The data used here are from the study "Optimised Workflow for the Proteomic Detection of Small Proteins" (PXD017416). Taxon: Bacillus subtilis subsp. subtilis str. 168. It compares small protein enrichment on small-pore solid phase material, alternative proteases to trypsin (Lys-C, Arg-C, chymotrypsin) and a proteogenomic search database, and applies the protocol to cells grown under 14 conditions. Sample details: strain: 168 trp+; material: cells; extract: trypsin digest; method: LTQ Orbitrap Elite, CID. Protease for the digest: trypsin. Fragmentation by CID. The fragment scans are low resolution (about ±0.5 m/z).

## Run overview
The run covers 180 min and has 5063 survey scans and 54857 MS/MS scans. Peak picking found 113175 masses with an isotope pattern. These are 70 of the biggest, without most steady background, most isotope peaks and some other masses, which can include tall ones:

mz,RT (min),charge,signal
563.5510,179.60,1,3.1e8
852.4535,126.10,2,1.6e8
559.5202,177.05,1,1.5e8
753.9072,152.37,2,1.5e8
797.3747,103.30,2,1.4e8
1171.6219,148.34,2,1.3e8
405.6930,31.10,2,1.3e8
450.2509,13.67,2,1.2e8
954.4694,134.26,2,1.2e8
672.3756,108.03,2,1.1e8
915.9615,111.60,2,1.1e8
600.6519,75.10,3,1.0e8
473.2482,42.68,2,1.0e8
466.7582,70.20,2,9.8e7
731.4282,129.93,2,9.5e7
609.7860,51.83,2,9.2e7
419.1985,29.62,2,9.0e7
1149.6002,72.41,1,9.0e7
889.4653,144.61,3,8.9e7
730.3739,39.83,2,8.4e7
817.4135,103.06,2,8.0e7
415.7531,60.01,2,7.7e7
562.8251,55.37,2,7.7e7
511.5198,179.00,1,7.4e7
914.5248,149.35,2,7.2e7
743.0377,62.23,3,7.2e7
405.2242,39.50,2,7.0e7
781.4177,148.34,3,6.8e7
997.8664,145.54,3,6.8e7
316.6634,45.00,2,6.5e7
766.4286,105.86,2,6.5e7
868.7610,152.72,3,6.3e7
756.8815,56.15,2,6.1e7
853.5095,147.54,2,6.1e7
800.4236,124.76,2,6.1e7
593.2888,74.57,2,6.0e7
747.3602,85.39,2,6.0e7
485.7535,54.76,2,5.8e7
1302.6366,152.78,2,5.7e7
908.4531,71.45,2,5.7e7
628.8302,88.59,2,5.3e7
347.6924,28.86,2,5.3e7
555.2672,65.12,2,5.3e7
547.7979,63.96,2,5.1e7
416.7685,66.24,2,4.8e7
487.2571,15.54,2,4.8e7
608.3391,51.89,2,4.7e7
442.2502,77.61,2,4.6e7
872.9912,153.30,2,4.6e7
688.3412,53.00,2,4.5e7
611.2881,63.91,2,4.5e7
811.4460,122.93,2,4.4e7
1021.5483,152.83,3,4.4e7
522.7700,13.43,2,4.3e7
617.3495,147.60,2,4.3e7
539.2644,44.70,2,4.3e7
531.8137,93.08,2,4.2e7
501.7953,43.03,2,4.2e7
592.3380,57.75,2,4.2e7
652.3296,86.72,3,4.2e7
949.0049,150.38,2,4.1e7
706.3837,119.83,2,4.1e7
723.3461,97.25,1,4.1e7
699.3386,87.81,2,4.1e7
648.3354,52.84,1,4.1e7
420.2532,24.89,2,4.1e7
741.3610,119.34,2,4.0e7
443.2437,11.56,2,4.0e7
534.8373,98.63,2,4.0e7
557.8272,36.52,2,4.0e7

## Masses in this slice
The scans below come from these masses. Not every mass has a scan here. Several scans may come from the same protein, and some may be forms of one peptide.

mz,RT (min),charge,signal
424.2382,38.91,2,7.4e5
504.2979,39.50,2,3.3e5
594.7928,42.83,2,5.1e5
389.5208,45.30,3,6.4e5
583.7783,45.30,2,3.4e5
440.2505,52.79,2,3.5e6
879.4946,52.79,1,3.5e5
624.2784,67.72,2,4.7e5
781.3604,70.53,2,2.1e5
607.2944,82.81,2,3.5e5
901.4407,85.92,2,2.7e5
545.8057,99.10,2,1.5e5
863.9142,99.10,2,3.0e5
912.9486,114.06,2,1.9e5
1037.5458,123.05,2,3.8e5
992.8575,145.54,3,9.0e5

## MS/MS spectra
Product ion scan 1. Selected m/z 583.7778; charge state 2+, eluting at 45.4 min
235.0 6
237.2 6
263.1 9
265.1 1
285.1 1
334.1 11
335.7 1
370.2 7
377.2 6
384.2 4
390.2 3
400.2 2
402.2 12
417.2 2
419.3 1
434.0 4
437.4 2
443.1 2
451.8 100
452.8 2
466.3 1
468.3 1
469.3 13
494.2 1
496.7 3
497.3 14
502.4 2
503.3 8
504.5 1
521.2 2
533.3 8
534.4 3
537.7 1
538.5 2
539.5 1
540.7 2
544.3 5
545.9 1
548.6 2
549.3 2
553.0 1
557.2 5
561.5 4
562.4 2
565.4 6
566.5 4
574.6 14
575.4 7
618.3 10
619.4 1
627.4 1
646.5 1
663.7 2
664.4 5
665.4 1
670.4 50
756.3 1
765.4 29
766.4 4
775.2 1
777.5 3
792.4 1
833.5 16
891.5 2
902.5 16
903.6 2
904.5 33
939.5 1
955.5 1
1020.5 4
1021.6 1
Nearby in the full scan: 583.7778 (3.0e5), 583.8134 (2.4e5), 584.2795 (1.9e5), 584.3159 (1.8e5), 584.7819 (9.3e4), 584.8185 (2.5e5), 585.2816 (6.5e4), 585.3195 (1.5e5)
Explained peaks: {"390.2": "y3 +NEK", "503.3": "y4 +I", "618.3": "y5 +D", "765.4": "y6 +F", "902.5": "y7 +H", "451.8": "y7^2+", "533.3": "y8^2+ +Y", "402.2": "b3 +TYH", "664.4": "b5 +FD", "777.5": "b6 +I", "891.5": "b7 +N", "1020.5": "b8 +E", "384.2": "b3-H2O", "237.2": "a2", "574.6": "precursor-H2O^2+", "504.5": "y4 isotope", "619.4": "y5 isotope", "665.4": "b5 isotope", "766.4": "y6 isotope", "903.6": "y7 isotope", "1021.6": "b8 isotope"}
Suggested sequence: TYHFDINEK
Probability correct: 0.99
Other candidates: n/a
Protein: Aldose 1-epimerase (galM, P39840)

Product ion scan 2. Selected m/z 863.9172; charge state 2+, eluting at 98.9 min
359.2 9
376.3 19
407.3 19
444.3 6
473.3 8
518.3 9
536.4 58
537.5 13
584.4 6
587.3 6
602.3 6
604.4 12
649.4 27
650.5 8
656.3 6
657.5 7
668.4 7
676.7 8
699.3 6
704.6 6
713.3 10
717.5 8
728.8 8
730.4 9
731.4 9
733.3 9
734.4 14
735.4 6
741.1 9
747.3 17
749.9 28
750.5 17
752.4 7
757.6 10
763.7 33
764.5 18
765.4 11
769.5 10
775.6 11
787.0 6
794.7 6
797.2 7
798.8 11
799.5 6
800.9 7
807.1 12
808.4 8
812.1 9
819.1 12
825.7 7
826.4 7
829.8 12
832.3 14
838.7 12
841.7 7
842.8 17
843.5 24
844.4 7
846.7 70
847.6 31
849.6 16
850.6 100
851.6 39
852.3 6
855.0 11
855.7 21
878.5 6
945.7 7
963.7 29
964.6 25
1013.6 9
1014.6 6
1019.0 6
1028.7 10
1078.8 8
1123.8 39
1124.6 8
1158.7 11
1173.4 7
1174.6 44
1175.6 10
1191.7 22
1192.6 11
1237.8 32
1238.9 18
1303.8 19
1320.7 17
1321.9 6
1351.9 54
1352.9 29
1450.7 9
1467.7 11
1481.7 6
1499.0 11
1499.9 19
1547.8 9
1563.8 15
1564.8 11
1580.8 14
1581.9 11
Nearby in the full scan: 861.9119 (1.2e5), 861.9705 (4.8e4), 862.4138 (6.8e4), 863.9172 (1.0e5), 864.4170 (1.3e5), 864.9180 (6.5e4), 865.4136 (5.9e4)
Explained peaks: {"407.3": "y3 +FLK", "536.4": "y4 +E", "649.4": "y5 +I", "763.7": "y6 +N", "850.6": "y7 +S", "963.7": "y8 +I", "1123.8": "y9 +C(cam)", "1237.8": "y10 +N", "1351.9": "y11 +N", "676.7": "y11^2+", "1499.0": "y12 +F", "807.1": "y13^2+ +N", "376.3": "b3 +NNF", "604.4": "b5 +NN", "1078.8": "b9", "1191.7": "b10 +I", "1320.7": "b11 +E", "1467.7": "b12 +F", "1580.8": "b13 +L", "518.3": "y4-H2O", "945.7": "y8-H2O", "1481.7": "y12-NH3", "359.2": "b3-NH3", "473.3": "b4-NH3", "587.3": "b5-NH3", "747.3": "b6-NH3", "1174.6": "b10-NH3", "1303.8": "b11-NH3", "1450.7": "b12-NH3", "1563.8": "b13-NH3", "855.0": "precursor-H2O^2+", "537.5": "y4 isotope", "650.5": "y5 isotope", "851.6": "y7 isotope", "1124.6": "y9 isotope", "1175.6": "b10-NH3 isotope", "1192.6": "b10 isotope", "1238.9": "y10 isotope", "1321.9": "b11 isotope", "1352.9": "y11 isotope", "1564.8": "b13-NH3 isotope", "1581.9": "b13 isotope"}
Suggested sequence: NNFNNC(cam)ISNIEFLK
Probability correct: 0.99
Other candidates: n/a
Protein: Regulatory protein RapK (rapK, O34930)

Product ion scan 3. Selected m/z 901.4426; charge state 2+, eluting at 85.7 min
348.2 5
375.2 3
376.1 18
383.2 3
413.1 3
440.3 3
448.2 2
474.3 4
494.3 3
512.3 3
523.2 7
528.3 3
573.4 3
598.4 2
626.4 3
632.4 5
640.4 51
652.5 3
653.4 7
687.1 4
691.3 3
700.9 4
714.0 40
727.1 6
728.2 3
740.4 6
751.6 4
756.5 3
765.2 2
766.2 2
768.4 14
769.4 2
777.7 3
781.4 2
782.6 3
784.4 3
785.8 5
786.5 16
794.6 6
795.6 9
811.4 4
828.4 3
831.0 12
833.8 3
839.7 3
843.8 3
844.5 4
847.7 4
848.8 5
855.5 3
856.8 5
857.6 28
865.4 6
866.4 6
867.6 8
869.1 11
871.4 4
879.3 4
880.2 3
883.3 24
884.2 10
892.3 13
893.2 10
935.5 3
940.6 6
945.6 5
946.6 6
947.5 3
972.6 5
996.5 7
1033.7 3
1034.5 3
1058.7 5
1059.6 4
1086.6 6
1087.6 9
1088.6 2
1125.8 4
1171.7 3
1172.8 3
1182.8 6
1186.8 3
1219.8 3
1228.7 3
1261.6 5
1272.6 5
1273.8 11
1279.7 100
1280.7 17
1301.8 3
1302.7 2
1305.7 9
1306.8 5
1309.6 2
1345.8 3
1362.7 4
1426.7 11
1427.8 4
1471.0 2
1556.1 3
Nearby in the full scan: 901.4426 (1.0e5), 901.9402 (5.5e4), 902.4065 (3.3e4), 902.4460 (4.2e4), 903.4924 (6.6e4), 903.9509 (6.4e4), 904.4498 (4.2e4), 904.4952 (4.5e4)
Explained peaks: no assignments
Suggested sequence: no peptide assigned

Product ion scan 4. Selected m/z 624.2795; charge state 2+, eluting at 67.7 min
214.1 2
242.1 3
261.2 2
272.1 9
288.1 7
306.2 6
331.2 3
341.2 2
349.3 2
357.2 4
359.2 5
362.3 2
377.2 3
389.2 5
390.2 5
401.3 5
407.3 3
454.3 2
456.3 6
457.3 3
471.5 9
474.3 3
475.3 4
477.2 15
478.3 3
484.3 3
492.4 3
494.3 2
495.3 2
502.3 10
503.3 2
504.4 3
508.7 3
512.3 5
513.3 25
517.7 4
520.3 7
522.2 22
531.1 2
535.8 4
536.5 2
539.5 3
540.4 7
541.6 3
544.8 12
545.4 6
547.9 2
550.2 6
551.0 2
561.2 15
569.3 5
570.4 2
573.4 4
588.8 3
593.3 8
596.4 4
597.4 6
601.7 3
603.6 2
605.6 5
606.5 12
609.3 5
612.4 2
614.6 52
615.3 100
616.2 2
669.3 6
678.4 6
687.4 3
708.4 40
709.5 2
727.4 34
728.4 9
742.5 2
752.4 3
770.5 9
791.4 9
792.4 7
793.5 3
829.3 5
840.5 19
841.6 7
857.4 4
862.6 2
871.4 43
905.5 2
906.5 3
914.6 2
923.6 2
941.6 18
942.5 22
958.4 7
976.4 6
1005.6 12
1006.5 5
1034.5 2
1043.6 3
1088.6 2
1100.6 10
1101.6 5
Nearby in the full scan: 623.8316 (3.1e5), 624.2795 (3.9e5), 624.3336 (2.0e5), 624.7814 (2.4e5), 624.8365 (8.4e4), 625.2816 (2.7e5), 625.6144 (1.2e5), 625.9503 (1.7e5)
Explained peaks: {"272.1": "y2 +PR", "401.3": "y3 +E", "561.2": "y4 +C(cam)", "708.4": "y5 +F", "871.4": "y6 +Y", "942.5": "y7 +A", "1043.6": "y8 +T", "1100.6": "y9 +G", "306.2": "b3 +FGT", "377.2": "b4 +A", "540.4": "b5 +Y", "687.4": "b6 +F", "976.4": "b8 +C(cam)E", "513.3": "y8-H2O^2+", "288.1": "b3-H2O", "359.2": "b4-H2O", "669.3": "b6-H2O", "829.3": "b7-H2O", "958.4": "b8-H2O", "349.3": "a4", "522.2": "b5-H2O or y8^2+", "615.3": "precursor-H2O^2+", "709.5": "y5 isotope", "1101.6": "y9 isotope"}
Suggested sequence: FGTAYFC(cam)EPR
Probability correct: 0.99
Other candidates: n/a
Protein: H2HPP isomerase (bacB, P39639)

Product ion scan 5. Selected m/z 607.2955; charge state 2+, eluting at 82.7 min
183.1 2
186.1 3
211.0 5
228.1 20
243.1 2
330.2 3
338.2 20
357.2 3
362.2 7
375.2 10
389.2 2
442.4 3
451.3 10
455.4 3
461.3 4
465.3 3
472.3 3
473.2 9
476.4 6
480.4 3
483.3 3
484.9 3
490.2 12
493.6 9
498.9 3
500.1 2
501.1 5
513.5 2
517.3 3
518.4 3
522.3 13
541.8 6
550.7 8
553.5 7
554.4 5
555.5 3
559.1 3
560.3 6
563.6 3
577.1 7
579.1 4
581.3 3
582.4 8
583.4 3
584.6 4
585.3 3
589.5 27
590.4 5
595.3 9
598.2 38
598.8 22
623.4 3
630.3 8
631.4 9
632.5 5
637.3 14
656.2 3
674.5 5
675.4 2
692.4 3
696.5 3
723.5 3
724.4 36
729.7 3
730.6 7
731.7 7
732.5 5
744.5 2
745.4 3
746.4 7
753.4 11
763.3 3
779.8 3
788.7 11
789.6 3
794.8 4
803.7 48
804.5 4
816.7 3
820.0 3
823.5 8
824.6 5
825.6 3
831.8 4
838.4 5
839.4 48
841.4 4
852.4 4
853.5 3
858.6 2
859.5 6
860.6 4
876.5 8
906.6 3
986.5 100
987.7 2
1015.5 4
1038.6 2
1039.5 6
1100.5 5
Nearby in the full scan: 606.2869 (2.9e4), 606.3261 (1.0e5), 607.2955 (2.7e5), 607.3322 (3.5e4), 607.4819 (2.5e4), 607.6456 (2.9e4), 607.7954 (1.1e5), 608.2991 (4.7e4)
Explained peaks: {"623.4": "y5", "724.4": "y6 +T", "839.4": "y7 +D", "986.5": "y8 +F", "493.6": "y8^2+", "1100.5": "y9 +N", "550.7": "y9^2+", "228.1": "b2 +LN", "375.2": "b3 +F", "490.2": "b4 +D", "1039.5": "b9", "357.2": "b3-H2O", "472.3": "b4-H2O", "473.2": "b4-NH3", "630.3": "b6-H2O", "631.4": "b6-NH3", "598.2": "precursor-H2O^2+", "632.5": "b6-NH3 isotope", "987.7": "y8 isotope"}
Suggested sequence: LNFDTGIYDR
Probability correct: 0.95
Other candidates: n/a
Protein: PpsC plipastatin synthetase (ppsC, Q71EH0)

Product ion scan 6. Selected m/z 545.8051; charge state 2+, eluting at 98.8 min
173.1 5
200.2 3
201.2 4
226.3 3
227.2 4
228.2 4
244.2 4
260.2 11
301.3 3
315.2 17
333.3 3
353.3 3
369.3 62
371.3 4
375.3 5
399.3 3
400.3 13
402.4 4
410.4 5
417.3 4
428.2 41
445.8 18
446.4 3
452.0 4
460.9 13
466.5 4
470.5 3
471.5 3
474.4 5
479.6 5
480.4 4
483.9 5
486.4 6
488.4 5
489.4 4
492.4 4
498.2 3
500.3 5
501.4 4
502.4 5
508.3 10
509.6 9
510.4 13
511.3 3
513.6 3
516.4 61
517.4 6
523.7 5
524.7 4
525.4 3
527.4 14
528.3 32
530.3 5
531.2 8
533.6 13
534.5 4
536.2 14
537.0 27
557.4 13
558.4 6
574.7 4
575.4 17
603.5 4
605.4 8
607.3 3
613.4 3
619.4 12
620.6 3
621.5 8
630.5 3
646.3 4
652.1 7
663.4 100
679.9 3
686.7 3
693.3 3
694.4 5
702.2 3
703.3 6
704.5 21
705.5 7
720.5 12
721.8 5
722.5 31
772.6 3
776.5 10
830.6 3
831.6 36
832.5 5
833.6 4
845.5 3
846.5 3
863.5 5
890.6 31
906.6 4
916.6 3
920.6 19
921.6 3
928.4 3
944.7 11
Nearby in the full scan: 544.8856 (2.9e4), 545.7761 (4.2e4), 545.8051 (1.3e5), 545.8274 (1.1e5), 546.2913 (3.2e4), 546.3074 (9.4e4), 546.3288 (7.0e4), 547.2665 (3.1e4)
Explained peaks: {"369.3": "y3 +PPR", "516.4": "y4 +F", "663.4": "y5 +F", "776.5": "y6 +I", "890.6": "y7 +N", "445.8": "y7^2+", "201.2": "b2 +SI", "315.2": "b3 +N", "428.2": "b4 +I", "575.4": "b5 +F", "722.5": "b6 +F", "916.6": "b8 +PP", "410.4": "b4-H2O", "557.4": "b5-H2O", "704.5": "b6-H2O", "173.1": "a2", "400.3": "a4", "537.0": "precursor-H2O^2+", "517.4": "y4 isotope"}
Suggested sequence: SINIFFPPR
Probability correct: 0.99
Other candidates: n/a
Protein: H2HPP isomerase (bacB, P39639)

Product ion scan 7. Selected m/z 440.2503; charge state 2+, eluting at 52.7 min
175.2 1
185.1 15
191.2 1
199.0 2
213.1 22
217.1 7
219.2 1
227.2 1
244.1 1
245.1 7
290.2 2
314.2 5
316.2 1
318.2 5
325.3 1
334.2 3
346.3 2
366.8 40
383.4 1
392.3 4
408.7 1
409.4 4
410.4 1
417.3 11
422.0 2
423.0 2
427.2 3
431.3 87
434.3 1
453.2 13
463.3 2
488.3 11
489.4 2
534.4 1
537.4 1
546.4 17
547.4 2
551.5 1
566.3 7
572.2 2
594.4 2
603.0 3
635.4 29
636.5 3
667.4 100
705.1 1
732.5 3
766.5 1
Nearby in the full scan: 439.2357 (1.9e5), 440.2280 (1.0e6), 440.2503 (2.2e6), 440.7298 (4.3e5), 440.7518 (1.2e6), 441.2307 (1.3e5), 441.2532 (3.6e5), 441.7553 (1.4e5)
Explained peaks: {"453.2": "y3 +YDR", "566.3": "y4 +L", "667.4": "y5 +T", "334.2": "y5^2+", "213.1": "b2 +LV", "314.2": "b3 +T", "427.2": "b4 +L", "185.1": "a2", "431.3": "precursor-H2O^2+"}
Suggested sequence: LVTLYDR
Probability correct: 0.99
Other candidates: n/a
Protein: Uncharacterized protein YkzF (ykzF, O31697)

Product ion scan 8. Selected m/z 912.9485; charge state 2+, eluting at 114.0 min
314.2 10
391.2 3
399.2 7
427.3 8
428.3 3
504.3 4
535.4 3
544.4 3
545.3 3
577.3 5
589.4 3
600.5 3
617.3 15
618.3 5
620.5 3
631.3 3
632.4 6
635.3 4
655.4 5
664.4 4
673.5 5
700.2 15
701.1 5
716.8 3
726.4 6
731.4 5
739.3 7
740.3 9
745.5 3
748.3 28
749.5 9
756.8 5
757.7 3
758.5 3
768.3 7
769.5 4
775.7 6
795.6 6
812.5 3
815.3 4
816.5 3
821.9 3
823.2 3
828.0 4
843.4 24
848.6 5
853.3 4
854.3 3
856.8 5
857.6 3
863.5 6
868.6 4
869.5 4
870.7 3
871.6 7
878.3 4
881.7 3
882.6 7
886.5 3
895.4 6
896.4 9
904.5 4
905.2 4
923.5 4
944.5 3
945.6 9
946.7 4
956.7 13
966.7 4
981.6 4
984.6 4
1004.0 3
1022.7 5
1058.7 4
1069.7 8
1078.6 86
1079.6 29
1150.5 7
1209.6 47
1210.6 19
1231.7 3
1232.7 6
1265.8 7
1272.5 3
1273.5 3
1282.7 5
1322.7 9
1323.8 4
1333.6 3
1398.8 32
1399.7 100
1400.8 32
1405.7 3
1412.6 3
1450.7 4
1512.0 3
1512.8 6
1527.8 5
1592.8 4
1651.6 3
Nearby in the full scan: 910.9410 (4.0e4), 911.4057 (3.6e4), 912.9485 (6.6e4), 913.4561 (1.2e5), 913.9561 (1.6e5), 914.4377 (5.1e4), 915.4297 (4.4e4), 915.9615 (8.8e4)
Explained peaks: {"544.4": "y4", "673.5": "y5 +E", "815.3": "y7 +AA", "944.5": "y8 +E", "1398.8": "y12", "700.2": "y12^2+", "314.2": "b3 +LAE", "427.3": "b4 +I", "768.3": "b7 +PDE", "655.4": "y5-H2O", "726.4": "y6-H2O", "863.5": "b8-H2O", "399.2": "a4", "740.3": "a7", "428.3": "b4 isotope", "769.5": "b7 isotope", "816.5": "y7 isotope"}
Suggested sequence: LAEIPDEIEAAEFYSK
Probability correct: 0.50
Other candidates: n/a
Protein: Regulatory protein RapK (rapK, O34930), if the peptide is right

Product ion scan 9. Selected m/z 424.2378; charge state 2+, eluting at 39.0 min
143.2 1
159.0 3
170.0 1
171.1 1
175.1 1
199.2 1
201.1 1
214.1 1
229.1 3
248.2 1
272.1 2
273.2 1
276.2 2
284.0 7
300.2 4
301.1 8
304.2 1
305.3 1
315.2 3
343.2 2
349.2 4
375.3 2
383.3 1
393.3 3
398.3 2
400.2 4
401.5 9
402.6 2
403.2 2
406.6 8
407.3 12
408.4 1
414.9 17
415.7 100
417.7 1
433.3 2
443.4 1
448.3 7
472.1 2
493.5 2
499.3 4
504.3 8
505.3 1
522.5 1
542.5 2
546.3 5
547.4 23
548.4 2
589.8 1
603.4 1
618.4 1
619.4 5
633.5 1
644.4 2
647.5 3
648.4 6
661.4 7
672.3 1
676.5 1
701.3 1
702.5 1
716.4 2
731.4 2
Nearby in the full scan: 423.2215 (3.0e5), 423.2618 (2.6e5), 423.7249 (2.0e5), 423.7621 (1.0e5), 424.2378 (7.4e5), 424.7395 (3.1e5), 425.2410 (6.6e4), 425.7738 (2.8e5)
Explained peaks: {"349.2": "y3 +TTK", "448.3": "y4 +V", "547.4": "y5 +V", "661.4": "y6 +N", "301.1": "b2 +WN", "400.2": "b3 +V", "499.3": "b4 +V", "644.4": "y6-NH3", "284.0": "b2-NH3", "548.4": "y5 isotope"}
Suggested sequence: WNVVTTK
Probability correct: 0.99
Other candidates: n/a
Protein: Aldose 1-epimerase (galM, P39840)

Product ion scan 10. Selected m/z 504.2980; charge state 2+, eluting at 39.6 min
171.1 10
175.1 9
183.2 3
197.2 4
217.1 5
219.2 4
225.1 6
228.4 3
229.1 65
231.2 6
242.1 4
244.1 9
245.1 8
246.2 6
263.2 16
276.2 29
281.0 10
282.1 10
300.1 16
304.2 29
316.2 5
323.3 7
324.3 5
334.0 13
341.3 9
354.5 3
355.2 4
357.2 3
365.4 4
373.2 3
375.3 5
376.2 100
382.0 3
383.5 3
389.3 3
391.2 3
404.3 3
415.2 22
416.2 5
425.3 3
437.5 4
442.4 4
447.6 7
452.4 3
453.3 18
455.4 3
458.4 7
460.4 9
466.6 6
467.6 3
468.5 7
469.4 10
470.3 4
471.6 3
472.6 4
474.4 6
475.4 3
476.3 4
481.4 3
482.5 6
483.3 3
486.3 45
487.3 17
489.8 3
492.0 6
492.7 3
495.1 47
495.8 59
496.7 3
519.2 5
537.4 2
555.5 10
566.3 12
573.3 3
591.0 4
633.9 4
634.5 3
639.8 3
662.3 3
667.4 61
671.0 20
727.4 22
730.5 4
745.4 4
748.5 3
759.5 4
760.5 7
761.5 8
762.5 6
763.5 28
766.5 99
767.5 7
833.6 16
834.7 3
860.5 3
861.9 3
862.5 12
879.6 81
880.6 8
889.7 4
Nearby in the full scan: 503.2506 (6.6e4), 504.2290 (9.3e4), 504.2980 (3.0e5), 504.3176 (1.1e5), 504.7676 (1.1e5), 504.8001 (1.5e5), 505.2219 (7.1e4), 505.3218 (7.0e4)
Compared with scan 7, this peptide measures about 128.10 Da heavier. The peaks in common include that scan's y3, y4 and y5. Shifted by that mass: scan 7's b2 to 341.3 (b3 here), b3 to 442.4 (b4 here), b4 to 555.5 (b5 here).
Explained peaks: {"175.1": "y1 +R", "453.3": "y3 +YD", "566.3": "y4 +L", "667.4": "y5 +T", "766.5": "y6 +V", "879.6": "y7 +L", "341.3": "b3 +KLV", "442.4": "b4 +T", "555.5": "b5 +L", "833.6": "b7 +YD", "748.5": "y6-H2O", "862.5": "y7-NH3", "323.3": "b3-H2O", "425.3": "b4-NH3", "537.4": "b5-H2O", "495.1": "precursor-H2O^2+", "767.5": "y6 isotope", "834.7": "b7 isotope", "880.6": "y7 isotope"}
Suggested sequence: KLVTLYDR
Probability correct: 0.99
Other candidates: n/a
Protein: Uncharacterized protein YkzF (ykzF, O31697)

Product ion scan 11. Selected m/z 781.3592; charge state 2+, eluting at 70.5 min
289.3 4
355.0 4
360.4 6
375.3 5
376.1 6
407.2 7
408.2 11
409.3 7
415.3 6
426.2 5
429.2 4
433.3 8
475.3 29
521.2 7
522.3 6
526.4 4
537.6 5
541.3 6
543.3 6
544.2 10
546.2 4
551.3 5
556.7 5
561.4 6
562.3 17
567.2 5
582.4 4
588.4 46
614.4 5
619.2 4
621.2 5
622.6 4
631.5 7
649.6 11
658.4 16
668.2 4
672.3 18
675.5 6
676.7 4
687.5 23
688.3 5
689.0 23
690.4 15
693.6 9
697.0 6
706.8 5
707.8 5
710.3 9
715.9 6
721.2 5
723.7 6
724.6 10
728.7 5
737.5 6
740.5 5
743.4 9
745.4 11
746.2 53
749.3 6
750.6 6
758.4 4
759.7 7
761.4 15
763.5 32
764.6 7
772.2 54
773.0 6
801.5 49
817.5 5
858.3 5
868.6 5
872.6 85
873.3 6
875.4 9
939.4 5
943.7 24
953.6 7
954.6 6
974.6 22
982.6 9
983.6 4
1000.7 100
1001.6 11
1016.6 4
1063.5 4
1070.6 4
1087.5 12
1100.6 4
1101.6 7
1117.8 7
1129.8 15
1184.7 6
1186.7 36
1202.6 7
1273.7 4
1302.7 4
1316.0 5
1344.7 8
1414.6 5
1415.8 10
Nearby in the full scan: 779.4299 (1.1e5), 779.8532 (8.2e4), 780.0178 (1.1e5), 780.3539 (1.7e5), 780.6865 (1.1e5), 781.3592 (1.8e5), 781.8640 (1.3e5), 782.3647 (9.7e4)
Explained peaks: {"289.3": "y3 +AAK", "360.4": "y4 +A", "475.3": "y5 +D", "588.4": "y6 +I", "687.5": "y7 +V", "801.5": "y8 +N", "872.6": "y9 +A", "943.7": "y10 +A", "1000.7": "y11 +G", "1129.8": "y12 +E", "1186.7": "y13 +G", "658.4": "y14^2+ +E", "433.3": "b4", "562.3": "b5 +E", "690.4": "b7 +GA", "761.4": "b8 +A", "875.4": "b9 +N", "974.6": "b10 +V", "1087.5": "b11 +I", "1202.6": "b12 +D", "1273.7": "b13 +A", "1344.7": "b14 +A", "1415.8": "b15 +A", "982.6": "y11-H2O", "649.6": "y14-H2O^2+", "544.2": "b5-H2O", "672.3": "b7-H2O", "743.4": "b8-H2O", "858.3": "b9-NH3", "1070.6": "b11-NH3", "1184.7": "b12-H2O", "772.2": "precursor-H2O^2+", "688.3": "y7 isotope", "1001.6": "y11 isotope"}
Suggested sequence: MDEGEGAANVIDAAAK
Probability correct: 0.99
Other candidates: n/a
Protein: Uncharacterized transporter YutK (yutK, O32115)

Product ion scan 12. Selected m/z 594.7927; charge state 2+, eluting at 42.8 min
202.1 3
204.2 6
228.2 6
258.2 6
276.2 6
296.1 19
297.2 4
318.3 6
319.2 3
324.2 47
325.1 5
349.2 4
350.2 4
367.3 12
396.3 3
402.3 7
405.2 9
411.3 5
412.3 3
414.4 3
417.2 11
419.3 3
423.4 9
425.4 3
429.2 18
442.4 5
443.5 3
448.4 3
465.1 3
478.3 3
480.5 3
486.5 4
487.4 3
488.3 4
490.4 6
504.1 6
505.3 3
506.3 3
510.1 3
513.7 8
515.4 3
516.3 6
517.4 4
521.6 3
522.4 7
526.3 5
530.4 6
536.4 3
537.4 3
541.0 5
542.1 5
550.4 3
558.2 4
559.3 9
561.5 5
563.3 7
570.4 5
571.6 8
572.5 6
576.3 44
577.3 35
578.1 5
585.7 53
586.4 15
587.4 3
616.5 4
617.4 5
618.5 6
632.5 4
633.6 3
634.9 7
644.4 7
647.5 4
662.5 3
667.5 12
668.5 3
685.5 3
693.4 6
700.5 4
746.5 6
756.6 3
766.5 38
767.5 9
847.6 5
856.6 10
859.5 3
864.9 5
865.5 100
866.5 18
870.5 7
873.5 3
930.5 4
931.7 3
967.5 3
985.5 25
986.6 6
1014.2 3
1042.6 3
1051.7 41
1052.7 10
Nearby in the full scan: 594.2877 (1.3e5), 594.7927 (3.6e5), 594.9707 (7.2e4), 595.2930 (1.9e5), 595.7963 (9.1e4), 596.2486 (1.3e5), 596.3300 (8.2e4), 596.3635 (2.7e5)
Explained peaks: {"204.2": "y2 +GK", "766.5": "y7", "865.5": "y8 +V", "1051.7": "y9 +W", "324.2": "b2 +HW", "423.4": "b3 +V", "522.4": "b4 +V", "685.5": "b5 +Y", "870.5": "b7 +NA", "985.5": "b8 +D", "1042.6": "b9 +G", "847.6": "y8-H2O", "405.2": "b3-H2O", "967.5": "b8-H2O", "296.1": "a2", "667.5": "y6 or b5-H2O", "585.7": "precursor-H2O^2+", "767.5": "y7 isotope", "866.5": "y8 isotope", "986.6": "b8 isotope", "1052.7": "y9 isotope"}
Suggested sequence: HWVVYNADGK
Probability correct: 0.99
Other candidates: n/a
Protein: Aldose 1-epimerase (galM, P39840)

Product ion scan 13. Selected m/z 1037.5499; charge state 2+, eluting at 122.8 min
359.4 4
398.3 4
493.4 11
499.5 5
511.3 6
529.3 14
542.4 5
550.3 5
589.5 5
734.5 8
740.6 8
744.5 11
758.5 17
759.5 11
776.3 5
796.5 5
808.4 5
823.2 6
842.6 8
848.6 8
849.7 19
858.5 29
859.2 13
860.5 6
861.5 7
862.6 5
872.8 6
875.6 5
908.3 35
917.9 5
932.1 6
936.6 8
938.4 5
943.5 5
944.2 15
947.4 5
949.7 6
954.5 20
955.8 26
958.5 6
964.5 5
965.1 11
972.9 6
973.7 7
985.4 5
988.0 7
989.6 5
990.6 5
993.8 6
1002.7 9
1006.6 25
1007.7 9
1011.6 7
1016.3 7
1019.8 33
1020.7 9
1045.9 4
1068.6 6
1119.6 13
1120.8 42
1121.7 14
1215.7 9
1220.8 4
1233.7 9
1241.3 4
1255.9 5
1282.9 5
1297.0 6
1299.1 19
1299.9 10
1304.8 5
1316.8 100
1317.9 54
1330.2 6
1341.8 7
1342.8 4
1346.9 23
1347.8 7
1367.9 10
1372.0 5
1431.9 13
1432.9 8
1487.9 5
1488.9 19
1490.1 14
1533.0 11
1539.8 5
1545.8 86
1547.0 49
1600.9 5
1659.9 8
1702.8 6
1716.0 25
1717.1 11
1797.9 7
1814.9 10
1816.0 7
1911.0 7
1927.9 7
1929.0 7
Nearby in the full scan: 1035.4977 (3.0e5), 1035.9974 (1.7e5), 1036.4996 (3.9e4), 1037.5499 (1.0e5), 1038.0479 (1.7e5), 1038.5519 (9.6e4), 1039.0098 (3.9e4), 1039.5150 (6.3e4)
Explained peaks: no assignments
Suggested sequence: no reliable match

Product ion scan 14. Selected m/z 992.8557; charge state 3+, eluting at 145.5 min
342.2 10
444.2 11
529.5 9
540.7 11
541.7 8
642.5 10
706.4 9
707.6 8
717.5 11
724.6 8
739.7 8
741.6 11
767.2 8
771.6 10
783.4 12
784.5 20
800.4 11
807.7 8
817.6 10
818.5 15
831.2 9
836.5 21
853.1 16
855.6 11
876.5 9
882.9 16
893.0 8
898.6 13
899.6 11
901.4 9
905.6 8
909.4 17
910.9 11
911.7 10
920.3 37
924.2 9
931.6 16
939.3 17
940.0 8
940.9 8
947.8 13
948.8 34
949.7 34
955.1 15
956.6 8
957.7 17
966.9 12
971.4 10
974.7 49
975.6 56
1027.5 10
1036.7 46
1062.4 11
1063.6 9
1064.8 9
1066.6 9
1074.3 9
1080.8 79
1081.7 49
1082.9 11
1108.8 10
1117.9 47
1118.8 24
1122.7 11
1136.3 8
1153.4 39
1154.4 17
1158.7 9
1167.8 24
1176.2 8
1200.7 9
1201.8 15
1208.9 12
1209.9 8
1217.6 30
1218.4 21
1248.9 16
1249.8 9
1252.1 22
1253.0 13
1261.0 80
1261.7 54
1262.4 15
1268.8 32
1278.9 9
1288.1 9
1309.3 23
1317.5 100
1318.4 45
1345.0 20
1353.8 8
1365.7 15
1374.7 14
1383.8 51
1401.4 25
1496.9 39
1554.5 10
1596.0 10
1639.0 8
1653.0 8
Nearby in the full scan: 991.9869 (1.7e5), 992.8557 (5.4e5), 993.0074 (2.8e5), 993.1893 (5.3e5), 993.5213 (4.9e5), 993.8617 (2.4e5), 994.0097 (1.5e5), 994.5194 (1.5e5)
Explained peaks: {"529.5": "y4", "642.5": "y5 +L", "741.6": "y6 +V", "855.6": "y7 +N", "1080.8": "y9 +PQ", "1208.9": "y10 +Q", "1268.8": "y23^2+", "1317.5": "y24^2+ +P", "342.2": "b3 +NNI", "948.8": "b18^2+", "1117.9": "b21^2+ +PQN", "1167.8": "b22^2+ +V", "1288.1": "b24^2+ +LQ", "1345.0": "b25^2+ +L", "1401.4": "b26^2+ +L", "1158.7": "b22-H2O^2+", "1081.7": "y9 isotope", "1209.9": "y10 isotope"}
Suggested sequence: NNIPSQASQAMLAQANQQPQNVLQLLR via the M+1 peak
Probability correct: 0.90
Other candidates: n/a
Protein: Putative flagellin YvzB (yvzB, O34366)

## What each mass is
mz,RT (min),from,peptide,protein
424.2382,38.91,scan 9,WNVVTTK,galM
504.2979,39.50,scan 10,KLVTLYDR,ykzF
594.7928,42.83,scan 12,HWVVYNADGK,galM
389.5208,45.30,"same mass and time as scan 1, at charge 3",TYHFDINEK,galM
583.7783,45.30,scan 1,TYHFDINEK,galM
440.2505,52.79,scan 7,LVTLYDR,ykzF
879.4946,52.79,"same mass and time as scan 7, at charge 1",LVTLYDR,ykzF
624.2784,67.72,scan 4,FGTAYFC(cam)EPR,bacB
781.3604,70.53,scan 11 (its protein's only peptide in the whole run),MDEGEGAANVIDAAAK,yutK (rests on one peptide)
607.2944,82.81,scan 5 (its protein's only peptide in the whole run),LNFDTGIYDR,ppsC (rests on one peptide)
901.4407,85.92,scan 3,unlabelled,-
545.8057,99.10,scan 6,SINIFFPPR,bacB
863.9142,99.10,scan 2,NNFNNC(cam)ISNIEFLK,rapK
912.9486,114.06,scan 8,LAEIPDEIEAAEFYSK (uncertain),"rapK, if the peptide is right"
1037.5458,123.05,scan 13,unlabelled,-
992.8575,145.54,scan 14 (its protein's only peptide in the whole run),NNIPSQASQAMLAQANQQPQNVLQLLR via the M+1 peak,yvzB (rests on one peptide)

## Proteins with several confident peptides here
- Scans 1, 9 and 12: 3 peptides of Aldose 1-epimerase (galM, P39840). These scans cover residues 86-94, 109-115 and 267-276 of its 325 residues.
- Scans 4 and 6: 2 peptides of H2HPP isomerase (bacB, P39639). These scans cover residues 190-199 and 214-222 of its 235 residues.
- Scans 7 and 10: 2 peptides of Uncharacterized protein YkzF (ykzF, O31697). These scans cover residues 53-60 of its 65 residues.